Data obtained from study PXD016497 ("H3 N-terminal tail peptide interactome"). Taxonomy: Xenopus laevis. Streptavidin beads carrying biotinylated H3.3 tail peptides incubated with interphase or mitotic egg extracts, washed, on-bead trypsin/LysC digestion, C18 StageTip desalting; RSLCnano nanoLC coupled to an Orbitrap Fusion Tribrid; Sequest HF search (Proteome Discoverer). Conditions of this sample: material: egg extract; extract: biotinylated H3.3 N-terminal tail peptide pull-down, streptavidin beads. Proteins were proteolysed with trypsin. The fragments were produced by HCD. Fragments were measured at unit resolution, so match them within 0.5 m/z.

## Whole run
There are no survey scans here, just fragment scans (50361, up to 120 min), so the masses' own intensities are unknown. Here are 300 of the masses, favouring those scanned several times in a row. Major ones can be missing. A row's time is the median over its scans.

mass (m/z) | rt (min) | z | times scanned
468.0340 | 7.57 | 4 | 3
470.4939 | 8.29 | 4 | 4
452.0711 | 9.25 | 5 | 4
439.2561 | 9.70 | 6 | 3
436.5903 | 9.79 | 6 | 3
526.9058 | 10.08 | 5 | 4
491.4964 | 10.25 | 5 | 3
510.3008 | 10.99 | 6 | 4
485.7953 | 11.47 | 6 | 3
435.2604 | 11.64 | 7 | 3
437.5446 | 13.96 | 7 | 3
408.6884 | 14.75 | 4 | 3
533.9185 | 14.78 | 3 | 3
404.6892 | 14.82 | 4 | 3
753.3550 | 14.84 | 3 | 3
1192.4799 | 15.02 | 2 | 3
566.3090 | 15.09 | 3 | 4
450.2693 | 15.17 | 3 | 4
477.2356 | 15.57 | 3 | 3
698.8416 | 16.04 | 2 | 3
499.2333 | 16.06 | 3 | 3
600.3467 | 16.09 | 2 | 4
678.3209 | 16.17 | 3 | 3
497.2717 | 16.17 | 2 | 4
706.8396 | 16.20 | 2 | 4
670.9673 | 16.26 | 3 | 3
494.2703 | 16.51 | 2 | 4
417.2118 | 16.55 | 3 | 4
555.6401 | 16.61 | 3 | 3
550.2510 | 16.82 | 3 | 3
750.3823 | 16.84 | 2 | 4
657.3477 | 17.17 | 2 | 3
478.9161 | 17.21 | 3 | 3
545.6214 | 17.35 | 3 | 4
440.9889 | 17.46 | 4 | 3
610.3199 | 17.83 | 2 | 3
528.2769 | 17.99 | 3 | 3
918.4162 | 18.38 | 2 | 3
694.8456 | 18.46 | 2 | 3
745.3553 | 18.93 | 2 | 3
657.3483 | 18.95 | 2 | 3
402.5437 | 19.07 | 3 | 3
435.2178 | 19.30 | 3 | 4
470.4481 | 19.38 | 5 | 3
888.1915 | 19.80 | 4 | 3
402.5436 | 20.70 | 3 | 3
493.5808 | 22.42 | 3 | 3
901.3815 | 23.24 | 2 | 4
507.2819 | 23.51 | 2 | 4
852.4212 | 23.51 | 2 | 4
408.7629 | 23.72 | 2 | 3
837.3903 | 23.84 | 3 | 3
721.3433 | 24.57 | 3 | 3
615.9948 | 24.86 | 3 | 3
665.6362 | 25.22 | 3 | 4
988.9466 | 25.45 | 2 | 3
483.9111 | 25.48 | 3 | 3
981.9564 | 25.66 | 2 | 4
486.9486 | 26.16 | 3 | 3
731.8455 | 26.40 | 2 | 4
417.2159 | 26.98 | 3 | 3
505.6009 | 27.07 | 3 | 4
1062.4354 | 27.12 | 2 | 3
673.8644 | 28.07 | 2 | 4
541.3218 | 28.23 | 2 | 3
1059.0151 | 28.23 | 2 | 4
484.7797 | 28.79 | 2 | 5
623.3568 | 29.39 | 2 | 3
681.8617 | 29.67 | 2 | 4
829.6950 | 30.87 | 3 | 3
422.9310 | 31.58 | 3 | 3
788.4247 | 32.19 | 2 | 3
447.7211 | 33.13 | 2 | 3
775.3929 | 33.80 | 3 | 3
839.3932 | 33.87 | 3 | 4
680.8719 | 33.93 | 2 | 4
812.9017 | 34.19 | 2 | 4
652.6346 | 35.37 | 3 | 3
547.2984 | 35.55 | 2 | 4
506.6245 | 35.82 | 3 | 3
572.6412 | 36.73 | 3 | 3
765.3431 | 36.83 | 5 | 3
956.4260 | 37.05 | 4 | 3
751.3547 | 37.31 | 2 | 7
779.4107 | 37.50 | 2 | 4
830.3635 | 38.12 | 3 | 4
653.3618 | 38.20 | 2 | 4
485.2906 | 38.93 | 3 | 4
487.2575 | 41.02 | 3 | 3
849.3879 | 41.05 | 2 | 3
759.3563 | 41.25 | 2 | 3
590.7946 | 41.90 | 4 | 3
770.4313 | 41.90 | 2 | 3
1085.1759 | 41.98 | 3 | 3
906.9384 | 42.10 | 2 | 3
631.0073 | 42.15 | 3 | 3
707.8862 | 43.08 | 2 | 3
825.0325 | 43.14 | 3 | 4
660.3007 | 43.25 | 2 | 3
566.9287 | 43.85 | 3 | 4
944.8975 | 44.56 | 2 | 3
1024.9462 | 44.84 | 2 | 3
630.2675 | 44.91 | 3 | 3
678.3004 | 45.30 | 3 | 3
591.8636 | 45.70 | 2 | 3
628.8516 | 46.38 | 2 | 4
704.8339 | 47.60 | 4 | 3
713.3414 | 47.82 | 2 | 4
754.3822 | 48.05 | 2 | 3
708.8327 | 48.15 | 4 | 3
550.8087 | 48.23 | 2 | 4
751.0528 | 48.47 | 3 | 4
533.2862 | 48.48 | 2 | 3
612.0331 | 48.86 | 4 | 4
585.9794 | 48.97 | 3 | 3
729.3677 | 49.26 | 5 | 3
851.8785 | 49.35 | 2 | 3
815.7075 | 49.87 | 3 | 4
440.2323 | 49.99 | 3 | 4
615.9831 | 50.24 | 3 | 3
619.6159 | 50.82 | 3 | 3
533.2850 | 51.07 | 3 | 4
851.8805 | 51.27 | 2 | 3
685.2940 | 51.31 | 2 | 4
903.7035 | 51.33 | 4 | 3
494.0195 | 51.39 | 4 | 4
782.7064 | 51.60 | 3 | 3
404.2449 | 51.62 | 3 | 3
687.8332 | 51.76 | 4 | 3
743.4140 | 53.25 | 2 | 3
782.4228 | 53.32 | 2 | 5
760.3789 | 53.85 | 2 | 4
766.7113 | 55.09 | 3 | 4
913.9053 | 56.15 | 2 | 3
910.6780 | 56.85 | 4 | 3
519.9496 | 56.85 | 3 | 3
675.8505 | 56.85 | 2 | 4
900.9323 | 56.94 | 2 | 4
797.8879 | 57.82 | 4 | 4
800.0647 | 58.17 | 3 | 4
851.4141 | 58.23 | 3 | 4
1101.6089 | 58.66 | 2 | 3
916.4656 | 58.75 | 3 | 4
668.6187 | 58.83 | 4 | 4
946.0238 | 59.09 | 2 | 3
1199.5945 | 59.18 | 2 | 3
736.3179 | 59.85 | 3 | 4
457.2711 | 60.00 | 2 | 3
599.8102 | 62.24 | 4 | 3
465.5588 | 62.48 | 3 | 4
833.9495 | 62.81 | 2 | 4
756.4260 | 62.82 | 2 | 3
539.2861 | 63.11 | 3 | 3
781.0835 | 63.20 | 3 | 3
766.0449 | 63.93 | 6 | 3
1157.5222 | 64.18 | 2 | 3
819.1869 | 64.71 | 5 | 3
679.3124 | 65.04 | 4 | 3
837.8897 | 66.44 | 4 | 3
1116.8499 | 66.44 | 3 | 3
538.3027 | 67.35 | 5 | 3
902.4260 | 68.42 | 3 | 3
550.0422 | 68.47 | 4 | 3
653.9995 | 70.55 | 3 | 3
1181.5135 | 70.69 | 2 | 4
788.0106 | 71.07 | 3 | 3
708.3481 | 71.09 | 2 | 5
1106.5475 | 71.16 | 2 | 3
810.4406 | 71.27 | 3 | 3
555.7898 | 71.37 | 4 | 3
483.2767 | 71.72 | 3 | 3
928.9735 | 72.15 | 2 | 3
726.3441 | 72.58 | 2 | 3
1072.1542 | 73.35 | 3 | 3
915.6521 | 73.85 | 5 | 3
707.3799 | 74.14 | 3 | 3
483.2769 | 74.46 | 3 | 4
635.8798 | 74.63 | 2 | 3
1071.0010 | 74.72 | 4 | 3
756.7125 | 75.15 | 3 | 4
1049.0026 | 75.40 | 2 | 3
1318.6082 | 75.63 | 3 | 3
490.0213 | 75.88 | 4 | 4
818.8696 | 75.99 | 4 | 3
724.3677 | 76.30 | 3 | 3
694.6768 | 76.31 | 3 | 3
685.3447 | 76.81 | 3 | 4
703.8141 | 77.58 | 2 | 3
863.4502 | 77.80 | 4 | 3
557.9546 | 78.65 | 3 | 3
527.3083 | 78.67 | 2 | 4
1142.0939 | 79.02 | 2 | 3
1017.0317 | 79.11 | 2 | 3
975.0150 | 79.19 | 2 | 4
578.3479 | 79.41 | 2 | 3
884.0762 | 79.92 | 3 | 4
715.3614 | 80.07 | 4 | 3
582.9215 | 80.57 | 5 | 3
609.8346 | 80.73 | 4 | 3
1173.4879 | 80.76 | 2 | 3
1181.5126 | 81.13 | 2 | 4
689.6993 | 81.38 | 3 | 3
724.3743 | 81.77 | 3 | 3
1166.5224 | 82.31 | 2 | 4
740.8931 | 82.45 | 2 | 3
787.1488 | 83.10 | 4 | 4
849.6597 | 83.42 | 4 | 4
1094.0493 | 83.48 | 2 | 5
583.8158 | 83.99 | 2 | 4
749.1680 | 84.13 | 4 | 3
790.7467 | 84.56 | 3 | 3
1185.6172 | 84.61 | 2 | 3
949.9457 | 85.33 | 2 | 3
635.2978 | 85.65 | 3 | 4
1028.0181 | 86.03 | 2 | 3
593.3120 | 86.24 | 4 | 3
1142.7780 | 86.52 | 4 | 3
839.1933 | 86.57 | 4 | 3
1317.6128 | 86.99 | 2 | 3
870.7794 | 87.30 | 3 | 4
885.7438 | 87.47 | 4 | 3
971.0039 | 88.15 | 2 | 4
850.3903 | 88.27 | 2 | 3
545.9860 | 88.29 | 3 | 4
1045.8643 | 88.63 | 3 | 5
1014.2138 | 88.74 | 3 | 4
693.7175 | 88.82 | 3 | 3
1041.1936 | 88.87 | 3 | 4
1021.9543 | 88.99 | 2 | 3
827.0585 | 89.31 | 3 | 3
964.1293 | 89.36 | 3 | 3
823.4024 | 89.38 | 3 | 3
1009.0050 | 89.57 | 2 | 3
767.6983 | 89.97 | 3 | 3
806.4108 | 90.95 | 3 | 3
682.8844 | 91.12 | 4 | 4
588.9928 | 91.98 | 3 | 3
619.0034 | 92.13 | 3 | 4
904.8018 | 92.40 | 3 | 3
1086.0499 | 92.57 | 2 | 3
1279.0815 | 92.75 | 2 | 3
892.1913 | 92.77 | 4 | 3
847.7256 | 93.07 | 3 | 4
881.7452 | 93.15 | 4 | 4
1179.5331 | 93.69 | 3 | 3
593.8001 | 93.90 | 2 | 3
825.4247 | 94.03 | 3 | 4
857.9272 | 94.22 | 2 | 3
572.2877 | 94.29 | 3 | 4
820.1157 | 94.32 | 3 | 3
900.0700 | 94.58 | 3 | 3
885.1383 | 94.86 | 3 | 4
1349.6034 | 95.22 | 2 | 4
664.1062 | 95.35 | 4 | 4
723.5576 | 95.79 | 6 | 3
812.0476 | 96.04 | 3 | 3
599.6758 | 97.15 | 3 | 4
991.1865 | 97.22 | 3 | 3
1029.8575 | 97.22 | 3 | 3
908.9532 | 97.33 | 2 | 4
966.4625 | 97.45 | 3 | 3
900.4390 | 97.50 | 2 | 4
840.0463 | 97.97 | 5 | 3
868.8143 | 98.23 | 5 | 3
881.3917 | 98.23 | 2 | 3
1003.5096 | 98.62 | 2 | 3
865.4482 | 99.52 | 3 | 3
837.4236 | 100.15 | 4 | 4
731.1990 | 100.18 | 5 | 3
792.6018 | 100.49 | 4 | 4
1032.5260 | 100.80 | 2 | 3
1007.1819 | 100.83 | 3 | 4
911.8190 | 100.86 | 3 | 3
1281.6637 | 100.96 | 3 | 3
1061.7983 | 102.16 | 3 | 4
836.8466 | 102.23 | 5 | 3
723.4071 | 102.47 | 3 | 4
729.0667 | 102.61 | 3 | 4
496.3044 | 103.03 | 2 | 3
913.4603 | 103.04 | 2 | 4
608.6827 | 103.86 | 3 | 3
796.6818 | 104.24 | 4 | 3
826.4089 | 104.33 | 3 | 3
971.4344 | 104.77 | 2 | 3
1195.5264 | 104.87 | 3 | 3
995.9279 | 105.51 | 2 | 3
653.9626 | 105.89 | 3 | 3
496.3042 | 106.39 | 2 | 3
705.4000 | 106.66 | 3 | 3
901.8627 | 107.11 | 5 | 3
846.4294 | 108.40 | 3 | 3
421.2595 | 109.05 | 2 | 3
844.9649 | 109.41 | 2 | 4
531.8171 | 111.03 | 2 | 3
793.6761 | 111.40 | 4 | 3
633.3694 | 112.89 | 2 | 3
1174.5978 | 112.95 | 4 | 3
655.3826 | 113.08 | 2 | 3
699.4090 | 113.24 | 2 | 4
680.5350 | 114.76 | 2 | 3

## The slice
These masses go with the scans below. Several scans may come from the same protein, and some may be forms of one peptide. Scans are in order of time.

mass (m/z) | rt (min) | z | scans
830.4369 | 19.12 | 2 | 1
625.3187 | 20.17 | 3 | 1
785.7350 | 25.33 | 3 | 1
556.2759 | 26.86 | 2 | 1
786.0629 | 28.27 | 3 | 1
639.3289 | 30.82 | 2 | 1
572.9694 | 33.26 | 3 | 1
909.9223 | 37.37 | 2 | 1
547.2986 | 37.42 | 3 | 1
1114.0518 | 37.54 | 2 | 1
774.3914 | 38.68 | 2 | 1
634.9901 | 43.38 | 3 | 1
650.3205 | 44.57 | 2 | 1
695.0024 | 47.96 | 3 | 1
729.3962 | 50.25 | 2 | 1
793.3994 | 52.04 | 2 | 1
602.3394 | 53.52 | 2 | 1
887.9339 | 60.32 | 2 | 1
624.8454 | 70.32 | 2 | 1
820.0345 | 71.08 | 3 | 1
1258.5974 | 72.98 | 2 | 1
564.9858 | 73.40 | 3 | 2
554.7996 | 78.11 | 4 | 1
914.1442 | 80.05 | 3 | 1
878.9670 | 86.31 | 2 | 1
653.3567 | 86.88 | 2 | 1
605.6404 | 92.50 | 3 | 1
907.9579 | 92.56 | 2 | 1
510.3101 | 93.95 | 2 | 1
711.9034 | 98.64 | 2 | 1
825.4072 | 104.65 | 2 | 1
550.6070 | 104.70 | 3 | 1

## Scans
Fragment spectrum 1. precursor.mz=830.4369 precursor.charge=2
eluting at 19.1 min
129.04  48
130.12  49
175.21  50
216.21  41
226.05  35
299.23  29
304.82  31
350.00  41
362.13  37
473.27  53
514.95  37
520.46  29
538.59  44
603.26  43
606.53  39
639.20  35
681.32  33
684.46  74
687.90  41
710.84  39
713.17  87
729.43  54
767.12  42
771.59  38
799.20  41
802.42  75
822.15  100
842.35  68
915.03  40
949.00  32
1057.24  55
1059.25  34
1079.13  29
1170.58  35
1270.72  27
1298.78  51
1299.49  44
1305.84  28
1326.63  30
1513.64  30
Rank 1: ETNRVLESQLQSQK, probability 0.90
Explained peaks: {"y1-18": 129.04, "y3": 362.13, "b9-18^2": 520.46, "y5": 603.26, "b6": 713.17, "b7": 842.35, "b10": 1170.58, "a11": 1270.72, "b11": 1298.78, "b13": 1513.64}

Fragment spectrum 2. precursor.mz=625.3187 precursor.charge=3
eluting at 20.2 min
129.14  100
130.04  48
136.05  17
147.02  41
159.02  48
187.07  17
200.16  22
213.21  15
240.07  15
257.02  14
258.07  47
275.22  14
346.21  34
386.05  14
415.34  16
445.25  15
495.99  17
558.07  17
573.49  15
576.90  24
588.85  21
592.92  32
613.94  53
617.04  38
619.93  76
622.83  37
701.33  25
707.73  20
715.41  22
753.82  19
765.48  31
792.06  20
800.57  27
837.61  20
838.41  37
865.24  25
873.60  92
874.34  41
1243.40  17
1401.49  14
Rank 1: KAEESRGEINEWVAQK, probability 0.99
Explained peaks: {"y1-18": 129.14, "y1": 147.02, "immonium W": 159.02, "b2": 200.16, "y2": 275.22, "y3": 346.21, "b11^3": 415.34, "y4": 445.25, "b10^2": 558.07, "b15^3 or y15-18^3": 576.90, "b6": 701.33, "b12^2": 715.41, "b14^2": 800.57, "y14^2": 838.41, "y15^2": 873.60, "y7": 874.34}

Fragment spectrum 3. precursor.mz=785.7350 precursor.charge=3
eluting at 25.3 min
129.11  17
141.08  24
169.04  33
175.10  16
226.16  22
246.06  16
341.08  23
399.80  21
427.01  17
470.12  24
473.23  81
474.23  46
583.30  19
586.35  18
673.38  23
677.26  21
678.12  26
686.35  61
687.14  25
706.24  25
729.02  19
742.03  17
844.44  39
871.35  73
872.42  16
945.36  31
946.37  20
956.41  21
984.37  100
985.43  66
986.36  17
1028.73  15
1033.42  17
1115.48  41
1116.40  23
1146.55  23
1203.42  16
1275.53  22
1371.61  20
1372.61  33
Rank 1: KTGSPGAGGTGIPAGNSTGNSLPASAK, probability 0.90
Explained peaks: {"y1-18": 129.11, "y5": 473.23, "y6": 586.35, "y7": 673.38, "y15-18^2": 677.26, "y15^2": 686.35, "b17^2": 706.24, "y9": 844.44, "b11": 871.35, "b11 M+1": 872.42, "y10": 945.36, "y10 M+1": 946.37, "a12": 956.41, "b12": 984.37, "b12 M+1": 985.43, "y12": 1146.55, "y13": 1203.42, "y15": 1371.61}

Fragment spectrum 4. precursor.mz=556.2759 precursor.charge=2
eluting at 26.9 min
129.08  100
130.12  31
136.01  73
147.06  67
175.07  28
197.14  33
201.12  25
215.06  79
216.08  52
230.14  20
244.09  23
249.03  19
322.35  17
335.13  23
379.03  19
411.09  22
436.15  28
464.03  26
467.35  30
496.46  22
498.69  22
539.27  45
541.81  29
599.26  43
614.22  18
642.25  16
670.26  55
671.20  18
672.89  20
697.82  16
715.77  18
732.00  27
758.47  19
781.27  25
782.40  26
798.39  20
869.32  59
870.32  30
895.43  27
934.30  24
Rank 1: EIAQAYTGMK, probability 0.99
Explained peaks: {"y1-18": 129.08, "immonium Y": 136.01, "y1": 147.06, "a2": 215.06, "y3": 335.13, "y4": 436.15, "y5": 599.26, "y6": 670.26, "y6 M+1": 671.20, "y7-17": 781.27, "y7": 798.39, "y8": 869.32, "y8 M+1": 870.32}

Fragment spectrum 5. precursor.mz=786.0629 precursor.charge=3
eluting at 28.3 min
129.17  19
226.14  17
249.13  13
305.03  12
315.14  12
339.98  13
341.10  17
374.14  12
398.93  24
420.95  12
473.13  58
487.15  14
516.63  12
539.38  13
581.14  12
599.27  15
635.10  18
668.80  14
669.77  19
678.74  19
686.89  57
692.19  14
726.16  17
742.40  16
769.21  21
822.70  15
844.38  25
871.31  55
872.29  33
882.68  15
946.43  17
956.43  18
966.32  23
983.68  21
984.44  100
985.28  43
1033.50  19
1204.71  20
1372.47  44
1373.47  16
Compared with scan 3, the neutral mass is about 0.98 Da heavier. Shared peaks include that scan's b11, b12 and y5.
Rank 1: KTGSPGAGGTGIPAGNSTGN(+0.98)SLPASAK, probability 0.55 or KTGSPGAGGTGIPAGN(+0.98)STGNSLPASAK, probability 0.15
Explained peaks (first sequence): {"y1-18": 129.17, "y3": 305.03, "b4": 374.14, "y5": 473.13, "b7-18": 581.14, "b7": 599.27, "y15^2": 686.89, "y18^2": 822.70, "b11": 871.31, "b11 M+1": 872.29, "y10": 946.43, "a12": 956.43, "b12-18": 966.32, "b12": 984.44, "b12 M+1": 985.28, "y11": 1033.50, "y13": 1204.71, "y15": 1372.47, "y15 M+1": 1373.47}

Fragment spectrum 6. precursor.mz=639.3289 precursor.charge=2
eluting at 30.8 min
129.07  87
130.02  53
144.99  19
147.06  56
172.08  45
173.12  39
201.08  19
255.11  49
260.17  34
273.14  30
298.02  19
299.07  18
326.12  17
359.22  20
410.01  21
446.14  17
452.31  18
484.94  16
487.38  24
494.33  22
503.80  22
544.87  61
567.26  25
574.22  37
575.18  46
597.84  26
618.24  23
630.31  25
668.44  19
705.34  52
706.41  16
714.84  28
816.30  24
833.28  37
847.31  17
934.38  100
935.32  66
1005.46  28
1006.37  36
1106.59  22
Rank 1: GNTATQMSQVLK, probability 0.99
Explained peaks: {"y1-18": 129.07, "y1": 147.06, "b2": 172.08, "b3-18": 255.11, "y2": 260.17, "b3": 273.14, "b4-18": 326.12, "y3": 359.22, "y4": 487.38, "y9-18^2": 494.33, "y5": 574.22, "parent-18^2": 630.31, "y6": 705.34, "y6 M+1": 706.41, "y7-17": 816.30, "y7": 833.28, "y8": 934.38, "y8 M+1": 935.32, "y9": 1005.46, "y10": 1106.59}

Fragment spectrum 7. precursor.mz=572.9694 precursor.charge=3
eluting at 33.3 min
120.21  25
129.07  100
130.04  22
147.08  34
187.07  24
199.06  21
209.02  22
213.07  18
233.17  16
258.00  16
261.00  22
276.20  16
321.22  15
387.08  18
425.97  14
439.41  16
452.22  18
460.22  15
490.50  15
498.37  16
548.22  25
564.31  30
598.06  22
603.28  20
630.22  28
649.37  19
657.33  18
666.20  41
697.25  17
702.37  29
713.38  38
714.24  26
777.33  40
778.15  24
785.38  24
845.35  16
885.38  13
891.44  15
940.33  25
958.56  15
Rank 1: KADAPDDLNFLNQKK, probability 0.99
Explained peaks: {"immonium F": 120.21, "y1-18": 129.07, "y1": 147.08, "y2-17": 258.00, "b6": 598.06, "y5": 630.22, "y11^2": 666.20, "y12^2": 702.37, "y6": 777.33, "y6 M+1": 778.15, "y7": 891.44, "b9": 940.33}

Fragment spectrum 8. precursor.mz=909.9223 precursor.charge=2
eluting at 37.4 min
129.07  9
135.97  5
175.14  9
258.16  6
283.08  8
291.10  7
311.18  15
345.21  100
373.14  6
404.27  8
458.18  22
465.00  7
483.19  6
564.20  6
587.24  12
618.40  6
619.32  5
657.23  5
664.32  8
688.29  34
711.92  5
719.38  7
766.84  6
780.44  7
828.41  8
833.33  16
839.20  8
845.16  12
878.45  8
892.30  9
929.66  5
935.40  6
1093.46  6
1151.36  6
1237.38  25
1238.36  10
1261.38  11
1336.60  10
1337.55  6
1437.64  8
Rank 1: YFATVSGSASETNVEEK, probability 0.99
Explained peaks: {"y1-18": 129.07, "y2-18": 258.16, "a2": 283.08, "b2": 311.18, "b4": 483.19, "b5-18": 564.20, "y5": 618.40, "y6": 719.38, "y16^2": 828.41, "y8": 935.40, "y10": 1093.46, "y12": 1237.38, "y12 M+1": 1238.36, "y13": 1336.60, "y13 M+1": 1337.55, "y14": 1437.64}

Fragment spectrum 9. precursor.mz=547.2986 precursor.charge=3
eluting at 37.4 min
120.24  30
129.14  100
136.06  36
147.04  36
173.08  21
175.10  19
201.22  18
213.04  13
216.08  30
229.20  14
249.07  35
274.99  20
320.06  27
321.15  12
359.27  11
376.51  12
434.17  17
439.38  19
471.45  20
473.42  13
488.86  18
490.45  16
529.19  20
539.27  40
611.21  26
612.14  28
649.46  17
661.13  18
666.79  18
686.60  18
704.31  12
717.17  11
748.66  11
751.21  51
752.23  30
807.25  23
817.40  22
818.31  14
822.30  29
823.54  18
Rank 1: DGFVALSKAPDGHVVK, probability 0.99
Explained peaks: {"immonium F": 120.24, "y1-18": 129.14, "y1": 147.04, "b2": 173.08, "y8^3": 274.99, "b3": 320.06, "y5": 539.27, "y12^2": 611.21, "y13^2": 661.13, "y7": 751.21, "y7 M+1": 752.23, "y8": 822.30}

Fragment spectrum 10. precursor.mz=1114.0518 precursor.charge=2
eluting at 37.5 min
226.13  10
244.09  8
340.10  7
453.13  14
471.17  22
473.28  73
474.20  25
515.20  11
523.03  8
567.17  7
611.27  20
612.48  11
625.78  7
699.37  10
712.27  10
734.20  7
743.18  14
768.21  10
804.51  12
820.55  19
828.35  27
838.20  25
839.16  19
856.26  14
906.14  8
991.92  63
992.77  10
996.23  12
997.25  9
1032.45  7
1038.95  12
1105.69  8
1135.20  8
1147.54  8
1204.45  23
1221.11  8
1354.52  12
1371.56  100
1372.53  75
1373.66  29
Relative to scan 3, this peptide measures about 128.09 Da lighter. Shared peaks include that scan's y5 and y15. Shifted by that mass: that scan's b11 to 743.18 (b10 here), b12 to 856.26 (b11 here).
Rank 1: TGSPGAGGTGIPAGNSTGNSLPASAK, probability 0.60
Explained peaks: {"b6-18": 453.13, "b6": 471.17, "y5": 473.28, "y5 M+1": 474.20, "b8-18": 567.17, "b10": 743.18, "a11": 828.35, "b11-18": 838.20, "b11": 856.26, "y23^2": 991.92, "y11": 1032.45, "y15-17": 1354.52, "y15": 1371.56, "y15 M+1": 1372.53}

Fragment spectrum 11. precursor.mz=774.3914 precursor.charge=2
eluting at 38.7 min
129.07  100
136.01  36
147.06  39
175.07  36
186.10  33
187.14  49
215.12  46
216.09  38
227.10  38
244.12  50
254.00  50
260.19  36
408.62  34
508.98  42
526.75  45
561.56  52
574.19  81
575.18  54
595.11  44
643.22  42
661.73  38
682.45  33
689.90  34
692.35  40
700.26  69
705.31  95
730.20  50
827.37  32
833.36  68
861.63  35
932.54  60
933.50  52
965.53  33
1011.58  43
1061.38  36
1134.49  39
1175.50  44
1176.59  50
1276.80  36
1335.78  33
Rank 1: LTGTNEVQMGQELK, probability 0.99
Explained peaks: {"y1-18": 129.07, "y1": 147.06, "a2": 187.14, "b2": 215.12, "a3": 244.12, "y2": 260.19, "y5": 574.19, "y6": 705.31, "y7": 833.36, "y8": 932.54, "y9": 1061.38, "y10": 1175.50}

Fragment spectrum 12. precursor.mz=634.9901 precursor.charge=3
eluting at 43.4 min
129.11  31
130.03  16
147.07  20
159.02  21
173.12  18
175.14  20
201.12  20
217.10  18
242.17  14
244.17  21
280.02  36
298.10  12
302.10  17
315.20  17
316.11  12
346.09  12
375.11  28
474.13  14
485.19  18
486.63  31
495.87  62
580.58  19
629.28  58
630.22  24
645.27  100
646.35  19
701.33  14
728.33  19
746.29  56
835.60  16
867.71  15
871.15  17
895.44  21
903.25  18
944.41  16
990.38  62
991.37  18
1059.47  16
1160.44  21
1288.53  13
Rank 1: LSDWIQTDSEVPQTRK, probability 0.99
Explained peaks: {"y1-18": 129.11, "y1": 147.07, "immonium W": 159.02, "a2": 173.12, "b2": 201.12, "b3-18": 298.10, "y5^2": 315.20, "a4": 474.13, "y10^2": 580.58, "y5": 629.28, "y5 M+1": 630.22, "y11^2": 645.27, "y12^2": 701.33, "y6": 728.33, "y15^2": 895.44, "y8": 944.41, "y9": 1059.47, "y10": 1160.44, "y11": 1288.53}

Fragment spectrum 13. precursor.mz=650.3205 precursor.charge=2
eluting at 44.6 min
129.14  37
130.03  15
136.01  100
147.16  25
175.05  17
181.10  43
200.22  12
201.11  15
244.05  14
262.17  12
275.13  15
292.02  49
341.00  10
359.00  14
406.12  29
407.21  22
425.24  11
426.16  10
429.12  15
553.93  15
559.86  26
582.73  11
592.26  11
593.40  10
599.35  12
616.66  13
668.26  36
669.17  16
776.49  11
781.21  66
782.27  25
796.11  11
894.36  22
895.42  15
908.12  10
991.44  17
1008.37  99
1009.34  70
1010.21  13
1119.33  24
Rank 1: YQNLLNEYSR, probability 0.99
Explained peaks: {"y1": 175.05, "y2-18": 244.05, "y2": 262.17, "b2-17": 275.13, "b2": 292.02, "b3": 406.12, "y3": 425.24, "y9-18^2": 559.86, "y5": 668.26, "y5 M+1": 669.17, "y6": 781.21, "y6 M+1": 782.27, "y7": 894.36, "y7 M+1": 895.42, "y8-17": 991.44, "y8": 1008.37, "y8 M+1": 1009.34}

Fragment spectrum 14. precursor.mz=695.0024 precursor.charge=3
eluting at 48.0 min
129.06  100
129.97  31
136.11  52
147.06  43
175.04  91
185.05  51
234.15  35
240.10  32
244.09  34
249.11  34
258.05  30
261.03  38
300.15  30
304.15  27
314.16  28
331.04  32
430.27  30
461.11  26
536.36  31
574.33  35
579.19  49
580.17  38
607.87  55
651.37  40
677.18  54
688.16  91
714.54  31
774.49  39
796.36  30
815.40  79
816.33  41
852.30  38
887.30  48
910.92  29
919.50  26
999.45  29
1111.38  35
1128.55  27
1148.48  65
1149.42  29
Rank 1: EQVEAVNNAEGIIHDTESK, probability 0.90
Explained peaks: {"y1-18": 129.06, "y1": 147.06, "y2": 234.15, "b2-18": 240.10, "b2": 258.05, "y5": 579.19, "y13^2": 714.54, "y9": 999.45, "y10": 1128.55}

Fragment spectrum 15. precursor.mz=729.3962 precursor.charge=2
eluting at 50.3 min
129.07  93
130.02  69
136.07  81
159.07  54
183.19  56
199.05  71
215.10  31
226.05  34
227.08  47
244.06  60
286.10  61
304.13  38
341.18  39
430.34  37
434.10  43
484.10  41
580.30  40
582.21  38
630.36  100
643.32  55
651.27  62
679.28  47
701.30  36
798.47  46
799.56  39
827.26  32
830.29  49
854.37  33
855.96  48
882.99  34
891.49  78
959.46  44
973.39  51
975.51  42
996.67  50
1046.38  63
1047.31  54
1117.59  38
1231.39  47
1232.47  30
Rank 1: LLNASESLPVSAEK, probability 0.99
Explained peaks: {"y1-18": 129.07, "a2": 199.05, "b2": 227.08, "b3": 341.18, "y4": 434.10, "y6": 630.36, "y8": 830.29, "y9": 959.46, "y10": 1046.38, "y11": 1117.59, "y12": 1231.39, "y12 M+1": 1232.47}

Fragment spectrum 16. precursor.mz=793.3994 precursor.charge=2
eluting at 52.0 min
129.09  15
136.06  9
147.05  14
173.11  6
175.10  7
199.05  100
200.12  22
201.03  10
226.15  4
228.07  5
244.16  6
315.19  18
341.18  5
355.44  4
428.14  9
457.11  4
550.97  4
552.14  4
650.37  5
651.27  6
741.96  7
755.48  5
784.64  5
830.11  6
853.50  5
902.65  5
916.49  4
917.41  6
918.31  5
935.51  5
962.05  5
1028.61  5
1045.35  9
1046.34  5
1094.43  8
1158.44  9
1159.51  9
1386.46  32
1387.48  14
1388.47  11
Rank 1: SLNILQSTNM(+15.99)AYSK, probability 0.99
Explained peaks: {"y1-18": 129.09, "immonium Y": 136.06, "y1": 147.05, "a2": 173.11, "b2": 201.03, "b3": 315.19, "b4": 428.14, "b6-18": 651.27, "y8": 917.41, "y9": 1045.35, "y9 M+1": 1046.34, "y10": 1158.44}

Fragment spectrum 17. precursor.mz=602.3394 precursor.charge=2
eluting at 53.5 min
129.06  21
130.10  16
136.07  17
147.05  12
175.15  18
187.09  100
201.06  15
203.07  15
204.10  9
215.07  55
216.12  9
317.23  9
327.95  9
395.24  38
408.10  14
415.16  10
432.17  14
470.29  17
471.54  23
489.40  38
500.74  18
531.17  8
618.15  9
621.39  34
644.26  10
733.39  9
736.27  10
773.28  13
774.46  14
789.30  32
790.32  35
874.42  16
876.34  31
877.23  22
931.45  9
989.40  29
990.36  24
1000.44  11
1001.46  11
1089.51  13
Rank 1: TIISPANVNFK, probability 0.99
Explained peaks: {"y1-18": 129.06, "y1": 147.05, "a2": 187.09, "b2": 215.07, "y7^2": 395.24, "y3": 408.10, "b4": 415.16, "y5": 621.39, "y7": 789.30, "y8": 876.34, "y8 M+1": 877.23, "y9": 989.40}

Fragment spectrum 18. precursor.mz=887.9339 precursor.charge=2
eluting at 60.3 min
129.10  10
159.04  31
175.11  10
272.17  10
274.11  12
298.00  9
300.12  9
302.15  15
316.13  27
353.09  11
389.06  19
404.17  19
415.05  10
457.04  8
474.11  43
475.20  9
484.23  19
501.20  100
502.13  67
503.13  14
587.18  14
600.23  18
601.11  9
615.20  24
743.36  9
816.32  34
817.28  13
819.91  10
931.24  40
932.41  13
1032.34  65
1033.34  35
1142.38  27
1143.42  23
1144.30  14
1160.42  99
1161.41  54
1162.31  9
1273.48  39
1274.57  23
Relative to scan 12, this peptide measures about 128.10 Da lighter. Shifted by that mass: that scan's y5 to 501.20 (y4 here), y6 to 600.23 (y5 here), y8 to 816.32 (y7 here), y9 to 931.24 (y8 here), y10 to 1032.34 (y9 here).
Rank 1: LSDWIQTDSEVPQTR, probability 0.99
Explained peaks: {"immonium W": 159.04, "y1": 175.11, "b3-18": 298.00, "b3": 316.13, "y3": 404.17, "a4": 474.11, "y4-17 or b4-18": 484.23, "y4": 501.20, "a5": 587.18, "y5": 600.23, "y5 M+1": 601.11, "b5": 615.20, "b6": 743.36, "y7": 816.32, "y7 M+1": 817.28, "y8": 931.24, "y8 M+1": 932.41, "y9": 1032.34, "y9 M+1": 1033.34, "y10-18": 1142.38, "y10": 1160.42, "y10 M+1": 1161.41, "y11": 1273.48}

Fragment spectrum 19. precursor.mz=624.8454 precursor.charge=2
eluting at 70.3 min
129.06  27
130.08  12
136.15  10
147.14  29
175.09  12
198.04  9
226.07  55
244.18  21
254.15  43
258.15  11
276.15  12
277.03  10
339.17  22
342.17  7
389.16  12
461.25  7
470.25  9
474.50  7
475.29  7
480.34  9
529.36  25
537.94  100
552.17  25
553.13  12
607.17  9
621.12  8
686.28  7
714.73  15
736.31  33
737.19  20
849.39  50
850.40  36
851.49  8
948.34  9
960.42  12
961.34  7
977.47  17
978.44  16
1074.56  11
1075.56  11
Rank 1: SSPQLLAYLEK, probability 0.99
Explained peaks: {"y1-18": 129.06, "immonium Y": 136.15, "y1": 147.14, "b2": 175.09, "a3": 244.18, "b3-18": 254.15, "y2-18": 258.15, "y2": 276.15, "y3": 389.16, "y8-18^2": 480.34, "y9^2": 537.94, "y4": 552.17, "y4 M+1": 553.13, "y6": 736.31, "y6 M+1": 737.19, "y7": 849.39, "y8-17": 960.42, "y8-17 M+1": 961.34, "y8": 977.47, "y9": 1074.56}

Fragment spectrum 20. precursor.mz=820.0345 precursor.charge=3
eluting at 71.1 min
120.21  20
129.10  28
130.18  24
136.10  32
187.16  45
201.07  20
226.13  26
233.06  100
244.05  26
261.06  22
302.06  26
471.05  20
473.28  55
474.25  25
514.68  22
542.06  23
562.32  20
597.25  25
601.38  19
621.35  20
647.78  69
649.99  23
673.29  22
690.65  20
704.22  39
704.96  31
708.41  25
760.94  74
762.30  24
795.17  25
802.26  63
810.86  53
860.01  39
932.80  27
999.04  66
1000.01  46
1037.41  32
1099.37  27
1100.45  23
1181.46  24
Rank 1: FLEEDDALDGDEAFEEEDIKK as its M+1 isotope, probability 0.60
Explained peaks: {"immonium F": 120.21, "y1-18": 129.10, "a2": 233.06, "b2": 261.06, "b7-18": 802.26, "y8": 1037.41, "y19^2": 1099.37}

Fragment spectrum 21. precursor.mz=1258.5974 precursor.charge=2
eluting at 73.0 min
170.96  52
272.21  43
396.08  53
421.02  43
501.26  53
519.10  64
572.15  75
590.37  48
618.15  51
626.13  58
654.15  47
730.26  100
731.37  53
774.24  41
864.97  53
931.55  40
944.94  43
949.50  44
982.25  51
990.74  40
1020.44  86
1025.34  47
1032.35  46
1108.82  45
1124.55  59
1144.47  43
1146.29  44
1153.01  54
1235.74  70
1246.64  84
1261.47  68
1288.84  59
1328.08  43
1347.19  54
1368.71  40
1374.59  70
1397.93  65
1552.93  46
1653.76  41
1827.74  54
Rank 1: ASTSATAVSGSFTSDNTSNPLFTPR, probability 0.90
Explained peaks: {"y2": 272.21, "b6": 519.10, "b7-18": 572.15, "y6": 730.26, "y6 M+1": 731.37, "y8": 931.55, "y9": 1032.35, "y11": 1261.47, "y17": 1827.74}

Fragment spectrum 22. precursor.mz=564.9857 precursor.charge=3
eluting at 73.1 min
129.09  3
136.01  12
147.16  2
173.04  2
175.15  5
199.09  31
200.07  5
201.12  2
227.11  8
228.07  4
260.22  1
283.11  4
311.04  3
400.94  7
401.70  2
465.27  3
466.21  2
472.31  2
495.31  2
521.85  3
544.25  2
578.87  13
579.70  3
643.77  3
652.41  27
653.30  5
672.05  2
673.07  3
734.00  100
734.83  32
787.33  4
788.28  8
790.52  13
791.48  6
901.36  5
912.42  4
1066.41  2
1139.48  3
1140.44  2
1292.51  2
Rank 1: LIYFNLEGRGEILR, probability 0.99
Explained peaks: {"immonium Y": 136.01, "y1": 175.15, "a2": 199.09, "b2": 227.11, "y7^2": 400.94, "y8^2": 465.27, "y9^2": 521.85, "y10^2": 578.87, "y11^2": 652.41, "y12^2": 734.00, "y13^2": 790.52, "y8-17": 912.42, "y10-17": 1139.48, "y10-17 M+1": 1140.44, "b11": 1292.51}

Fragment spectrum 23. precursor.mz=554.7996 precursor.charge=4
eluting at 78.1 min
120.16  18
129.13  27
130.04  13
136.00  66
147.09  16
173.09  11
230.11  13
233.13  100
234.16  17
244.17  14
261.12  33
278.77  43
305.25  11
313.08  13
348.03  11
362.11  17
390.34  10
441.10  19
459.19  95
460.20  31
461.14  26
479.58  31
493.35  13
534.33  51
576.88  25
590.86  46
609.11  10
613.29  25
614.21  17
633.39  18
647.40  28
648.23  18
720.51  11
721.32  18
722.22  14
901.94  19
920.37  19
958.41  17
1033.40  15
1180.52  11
Rank 1: FISEDKLPHLLFYGPPGTGK, probability 0.99
Explained peaks: {"immonium F": 120.16, "y1-18": 129.13, "immonium Y": 136.00, "y1": 147.09, "y5^2": 230.11, "a2": 233.13, "b2": 261.12, "y6^2": 278.77, "y3": 305.25, "b3": 348.03, "y4": 362.11, "y5": 459.19, "y5 M+1": 460.20, "b9^2": 534.33, "b10^2": 590.86, "y7": 613.29, "b11^2": 647.40, "b6": 720.51, "b12^2": 721.32, "b10": 1180.52}

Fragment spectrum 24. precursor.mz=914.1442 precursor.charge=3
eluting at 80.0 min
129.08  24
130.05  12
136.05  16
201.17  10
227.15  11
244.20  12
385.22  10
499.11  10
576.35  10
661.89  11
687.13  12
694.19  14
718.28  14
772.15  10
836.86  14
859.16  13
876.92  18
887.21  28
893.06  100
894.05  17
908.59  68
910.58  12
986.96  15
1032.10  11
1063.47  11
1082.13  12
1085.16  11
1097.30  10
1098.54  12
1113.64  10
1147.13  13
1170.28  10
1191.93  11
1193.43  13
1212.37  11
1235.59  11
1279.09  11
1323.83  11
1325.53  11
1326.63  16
Rank 1: no confident match

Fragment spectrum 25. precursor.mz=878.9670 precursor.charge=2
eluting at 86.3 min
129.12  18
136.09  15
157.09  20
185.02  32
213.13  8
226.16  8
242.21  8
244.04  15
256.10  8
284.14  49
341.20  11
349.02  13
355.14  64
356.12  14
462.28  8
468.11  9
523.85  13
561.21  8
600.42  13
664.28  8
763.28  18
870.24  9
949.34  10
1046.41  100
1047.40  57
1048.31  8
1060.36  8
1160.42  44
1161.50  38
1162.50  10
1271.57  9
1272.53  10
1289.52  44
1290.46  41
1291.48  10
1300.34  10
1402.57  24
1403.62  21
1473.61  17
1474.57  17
Rank 1: AIVAIENPADVCVISSR, probability 0.99
Explained peaks: {"a2 or y1-18": 157.09, "b2": 185.02, "y2-18": 244.04, "a3": 256.10, "b3": 284.14, "y3": 349.02, "b4": 355.14, "b4 M+1": 356.12, "y4": 462.28, "b5": 468.11, "y10^2": 523.85, "y5": 561.21, "y6": 664.28, "y7": 763.28, "y9": 949.34, "y10": 1046.41, "y10 M+1": 1047.40, "y11": 1160.42, "y11 M+1": 1161.50, "y12-18": 1271.57, "y12-17": 1272.53, "y12": 1289.52, "y12 M+1": 1290.46, "y13": 1402.57, "y13 M+1": 1403.62, "y14": 1473.61, "y14 M+1": 1474.57}

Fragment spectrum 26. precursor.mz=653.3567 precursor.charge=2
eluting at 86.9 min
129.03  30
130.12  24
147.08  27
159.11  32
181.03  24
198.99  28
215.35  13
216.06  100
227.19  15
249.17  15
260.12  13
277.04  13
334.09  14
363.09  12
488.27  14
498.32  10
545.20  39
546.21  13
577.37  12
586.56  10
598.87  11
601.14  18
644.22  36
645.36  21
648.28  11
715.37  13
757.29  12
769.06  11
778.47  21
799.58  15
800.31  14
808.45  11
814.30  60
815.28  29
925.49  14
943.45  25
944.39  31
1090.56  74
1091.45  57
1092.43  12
Rank 1: SQFEGIVGDLIK, probability 0.99
Explained peaks: {"y1-18": 129.03, "y1": 147.08, "b2-17": 198.99, "b2": 216.06, "y2": 260.12, "b3": 363.09, "y4": 488.27, "y5": 545.20, "y5 M+1": 546.21, "y7": 757.29, "b8-18": 800.31, "y8": 814.30, "y8 M+1": 815.28, "y9-18": 925.49, "y9": 943.45, "y10": 1090.56, "y10 M+1": 1091.45}

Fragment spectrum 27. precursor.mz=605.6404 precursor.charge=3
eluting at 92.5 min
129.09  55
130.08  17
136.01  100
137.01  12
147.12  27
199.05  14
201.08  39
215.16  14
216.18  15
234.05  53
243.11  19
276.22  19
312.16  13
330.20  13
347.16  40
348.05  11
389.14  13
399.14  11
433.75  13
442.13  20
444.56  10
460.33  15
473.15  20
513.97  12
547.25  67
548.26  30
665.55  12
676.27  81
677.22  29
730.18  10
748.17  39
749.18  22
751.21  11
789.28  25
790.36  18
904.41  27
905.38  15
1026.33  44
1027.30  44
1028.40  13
Rank 1: FKLEDDYDLESLLSK, probability 0.99
Explained peaks: {"y1-18": 129.09, "immonium Y": 136.01, "y1": 147.12, "y2": 234.05, "b2": 276.22, "y3": 347.16, "b3": 389.14, "y4-18": 442.13, "y4": 460.33, "b8^2": 513.97, "y5": 547.25, "y5 M+1": 548.26, "y6": 676.27, "y6 M+1": 677.22, "b6-18": 730.18, "b6": 748.17, "b6 M+1": 749.18, "y7": 789.28, "y8": 904.41, "y8 M+1": 905.38, "b8": 1026.33}

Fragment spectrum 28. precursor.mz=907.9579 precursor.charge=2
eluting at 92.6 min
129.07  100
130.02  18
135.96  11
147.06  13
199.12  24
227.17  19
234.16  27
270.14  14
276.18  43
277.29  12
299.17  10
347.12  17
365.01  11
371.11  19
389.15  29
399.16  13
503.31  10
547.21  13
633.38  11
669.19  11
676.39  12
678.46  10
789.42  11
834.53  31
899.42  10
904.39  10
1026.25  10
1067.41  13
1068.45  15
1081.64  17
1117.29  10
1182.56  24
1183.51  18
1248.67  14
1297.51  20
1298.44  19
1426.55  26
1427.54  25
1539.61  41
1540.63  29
The same neutral mass as scan 27, in a different charge state and at about the same time. Recurring here: scan 27's b8, y1, y2, y3, y5, y6, y7 and y8.
Rank 1: FKLEDDYDLESLLSK, probability 0.99
Explained peaks: {"y1-18": 129.07, "immonium Y": 135.96, "y1": 147.06, "y2": 234.16, "b2": 276.18, "y3": 347.12, "b3-18": 371.11, "b3": 389.15, "y5": 547.21, "b5": 633.38, "y6": 676.39, "b11^2": 678.46, "y7": 789.42, "y14^2": 834.53, "y8": 904.39, "b8": 1026.25, "y9": 1067.41, "y10": 1182.56, "y10 M+1": 1183.51, "y11": 1297.51, "y11 M+1": 1298.44, "y12": 1426.55, "y12 M+1": 1427.54, "y13": 1539.61, "y13 M+1": 1540.63}

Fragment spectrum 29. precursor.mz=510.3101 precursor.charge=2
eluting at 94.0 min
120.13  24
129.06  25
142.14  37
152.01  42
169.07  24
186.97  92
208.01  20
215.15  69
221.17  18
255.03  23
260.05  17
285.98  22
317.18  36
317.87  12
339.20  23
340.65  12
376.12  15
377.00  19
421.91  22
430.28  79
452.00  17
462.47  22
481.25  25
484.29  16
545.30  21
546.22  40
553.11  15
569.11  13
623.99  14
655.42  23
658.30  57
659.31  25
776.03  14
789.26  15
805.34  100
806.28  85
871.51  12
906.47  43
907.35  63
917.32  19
Rank 1: LTFLDLGLK, probability 0.99
Explained peaks: {"immonium F": 120.13, "y1-18": 129.06, "a2": 186.97, "b2": 215.15, "y2": 260.05, "y3": 317.18, "y4": 430.28, "y5": 545.30, "y6": 658.30, "y6 M+1": 659.31, "y7": 805.34, "y8": 906.47}

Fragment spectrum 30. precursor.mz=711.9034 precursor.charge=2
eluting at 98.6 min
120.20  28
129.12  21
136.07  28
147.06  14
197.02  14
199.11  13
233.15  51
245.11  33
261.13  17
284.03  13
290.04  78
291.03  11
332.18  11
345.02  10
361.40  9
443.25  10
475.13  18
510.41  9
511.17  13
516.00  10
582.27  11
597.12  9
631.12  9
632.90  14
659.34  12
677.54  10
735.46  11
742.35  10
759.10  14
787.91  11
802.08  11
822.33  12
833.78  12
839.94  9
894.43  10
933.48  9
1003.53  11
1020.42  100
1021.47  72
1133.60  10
Rank 1: AAFLPTSLFLTNK, probability 0.65 or AAFLPTSIFLTNK, probability 0.30
Explained peaks (first sequence): {"immonium F": 120.20, "y1-18": 129.12, "y1": 147.06, "y2": 261.13, "b3": 290.04, "y3-17": 345.02, "y4": 475.13, "y6": 735.46, "y7": 822.33, "y9-17": 1003.53, "y9": 1020.42, "y9 M+1": 1021.47, "y10": 1133.60}

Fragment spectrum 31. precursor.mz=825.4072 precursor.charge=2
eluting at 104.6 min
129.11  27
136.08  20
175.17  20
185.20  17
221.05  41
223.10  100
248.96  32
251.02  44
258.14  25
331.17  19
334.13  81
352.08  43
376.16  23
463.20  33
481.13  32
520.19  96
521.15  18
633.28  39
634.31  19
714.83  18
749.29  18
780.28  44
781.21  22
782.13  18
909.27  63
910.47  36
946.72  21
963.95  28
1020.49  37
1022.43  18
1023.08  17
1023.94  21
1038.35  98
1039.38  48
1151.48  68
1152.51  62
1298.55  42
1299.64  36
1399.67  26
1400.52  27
Rank 1: SYTFLEEFLGSTQK, probability 0.99
Explained peaks: {"y1-18": 129.11, "immonium Y": 136.08, "a2": 223.10, "b2": 251.02, "y2-17": 258.14, "b3-18": 334.13, "b3": 352.08, "y3": 376.16, "y4": 463.20, "b4-18": 481.13, "y5": 520.19, "y5 M+1": 521.15, "y6": 633.28, "y6 M+1": 634.31, "y7": 780.28, "y7 M+1": 781.21, "y8": 909.27, "y8 M+1": 910.47, "y9": 1038.35, "y9 M+1": 1039.38, "y10": 1151.48, "y10 M+1": 1152.51, "y11": 1298.55, "y11 M+1": 1299.64, "y12": 1399.67, "y12 M+1": 1400.52}

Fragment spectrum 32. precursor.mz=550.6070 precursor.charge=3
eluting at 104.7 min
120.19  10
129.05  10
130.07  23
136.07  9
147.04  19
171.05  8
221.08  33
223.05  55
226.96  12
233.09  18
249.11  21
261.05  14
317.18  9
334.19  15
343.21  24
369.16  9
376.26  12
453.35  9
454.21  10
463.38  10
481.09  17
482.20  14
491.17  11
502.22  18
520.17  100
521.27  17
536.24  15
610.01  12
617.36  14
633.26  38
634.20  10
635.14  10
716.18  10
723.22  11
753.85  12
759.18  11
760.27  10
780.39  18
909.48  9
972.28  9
The same neutral mass as scan 31, at another charge and at about the same time. The peaks in common include that scan's y3, y5, y6, y7 and y8.
Rank 1: SYTFLEEFLGSTQK, probability 0.99
Explained peaks: {"y1-18": 129.05, "y1-17": 130.07, "immonium Y": 136.07, "y1": 147.04, "a2": 223.05, "b2-18": 233.09, "y6^2": 317.18, "y3": 376.26, "b4-18": 481.09, "y5-18": 502.22, "y5": 520.17, "y5 M+1": 521.27, "y6": 633.26, "y6 M+1": 634.20, "b6-18": 723.22, "y7": 780.39, "y8": 909.48}

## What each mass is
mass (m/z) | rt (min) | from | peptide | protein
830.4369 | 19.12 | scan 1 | ETNRVLESQLQSQK | Unconventional myosin-Va (A0A974D852)
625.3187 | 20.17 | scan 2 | KAEESRGEINEWVAQK | serpinb6.L
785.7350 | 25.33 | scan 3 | KTGSPGAGGTGIPAGNSTGNSLPASAK | a variant or close relative of dync1li1.S
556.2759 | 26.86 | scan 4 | EIAQAYTGMK | Unconventional myosin-Va (A0A974D852)
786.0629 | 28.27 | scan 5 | KTGSPGAGGTGIPAGNSTGN(+0.98)SLPASAK (uncertain) | a variant or close relative of dync1li1.S, if the peptide is right
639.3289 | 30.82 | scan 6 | GNTATQMSQVLK | serpinb6.L
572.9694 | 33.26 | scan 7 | KADAPDDLNFLNQKK | eif2s2.S
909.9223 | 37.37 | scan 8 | YFATVSGSASETNVEEK | a variant or close relative of Unconventional myosin-Va (A0A974D852)
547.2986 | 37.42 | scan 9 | DGFVALSKAPDGHVVK | ddx1
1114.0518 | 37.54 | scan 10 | TGSPGAGGTGIPAGNSTGNSLPASAK (uncertain) | a variant or close relative of dync1li1.S, if the peptide is right
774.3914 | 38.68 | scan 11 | LTGTNEVQMGQELK | smchd1.L
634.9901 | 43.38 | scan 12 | LSDWIQTDSEVPQTRK | a variant or close relative of prmt5
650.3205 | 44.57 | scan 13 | YQNLLNEYSR | Unconventional myosin-Va (A0A974D852)
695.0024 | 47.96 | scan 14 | EQVEAVNNAEGIIHDTESK | hspa9.L
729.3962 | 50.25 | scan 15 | LLNASESLPVSAEK | baz1a.S
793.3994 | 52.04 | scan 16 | SLNILQSTNM(+15.99)AYSK | rfc5.S
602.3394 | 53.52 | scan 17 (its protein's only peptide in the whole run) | TIISPANVNFK | lypla1.S (rests on one peptide)
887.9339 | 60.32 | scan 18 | LSDWIQTDSEVPQTR | a variant or close relative of prmt5
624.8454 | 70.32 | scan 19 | SSPQLLAYLEK | hpgds.S
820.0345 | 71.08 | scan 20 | FLEEDDALDGDEAFEEEDIKK as its M+1 isotope (uncertain) | eif2s2.S, if the peptide is right
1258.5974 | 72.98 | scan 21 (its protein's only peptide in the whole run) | ASTSATAVSGSFTSDNTSNPLFTPR | nup42 (rests on one peptide)
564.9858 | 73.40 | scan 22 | LIYFNLEGRGEILR | hpgds.S
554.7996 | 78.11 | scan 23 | FISEDKLPHLLFYGPPGTGK | rfc5.S
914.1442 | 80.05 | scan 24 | not assigned | -
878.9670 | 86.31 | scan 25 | AIVAIENPADVCVISSR | rpsa
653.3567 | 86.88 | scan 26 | SQFEGIVGDLIK | hspa9.L
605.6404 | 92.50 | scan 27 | FKLEDDYDLESLLSK | serpinb6.L
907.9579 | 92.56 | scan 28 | FKLEDDYDLESLLSK | serpinb6.L
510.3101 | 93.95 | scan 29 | LTFLDLGLK | smchd1.L
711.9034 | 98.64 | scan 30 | AAFLPTSLFLTNK (I or L uncertain) | prmt5
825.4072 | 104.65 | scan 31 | SYTFLEEFLGSTQK | serpinb6.L
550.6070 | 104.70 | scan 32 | SYTFLEEFLGSTQK | serpinb6.L

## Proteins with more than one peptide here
- Scans 1, 4, 8 and 13: 4 peptides of Unconventional myosin-Va (XELAEV_18020637mg, A0A974D852) or of its close relatives.
- Scans 2, 6, 27, 28, 31 and 32: 4 peptides of Leukocyte elastase inhibitor (serpinb6.L, Q7SYX2). These scans cover residues 48-59, 97-110, 124-139 and 276-290 of its 379 residues.
- Scans 11 and 29: 2 peptides of Structural maintenance of chromosomes flexible hinge domain-containing protein 1 (smchd1.L, A0A1L8FYP6). These scans cover residues 518-526 and 1148-1161 of its 1987 residues.
- Scans 12, 18 and 30: 3 peptides of Protein arginine N-methyltransferase 5 (prmt5, Q6NUA1) or of its close relatives.
- Scans 14 and 26: 2 peptides of Stress-70 protein, mitochondrial (hspa9.L, Q7ZX77). These scans cover residues 343-354 and 571-589 of its 670 residues.
- Scans 16 and 23: 2 peptides of Activator 1 subunit 5 (rfc5.S, Q6GQ59). These scans cover residues 42-61 and 211-224 of its 335 residues.
- Scans 19 and 22: 2 peptides of glutathione transferase (hpgds.S, Q7SZA7). These scans cover residues 6-19 and 118-128 of its 197 residues.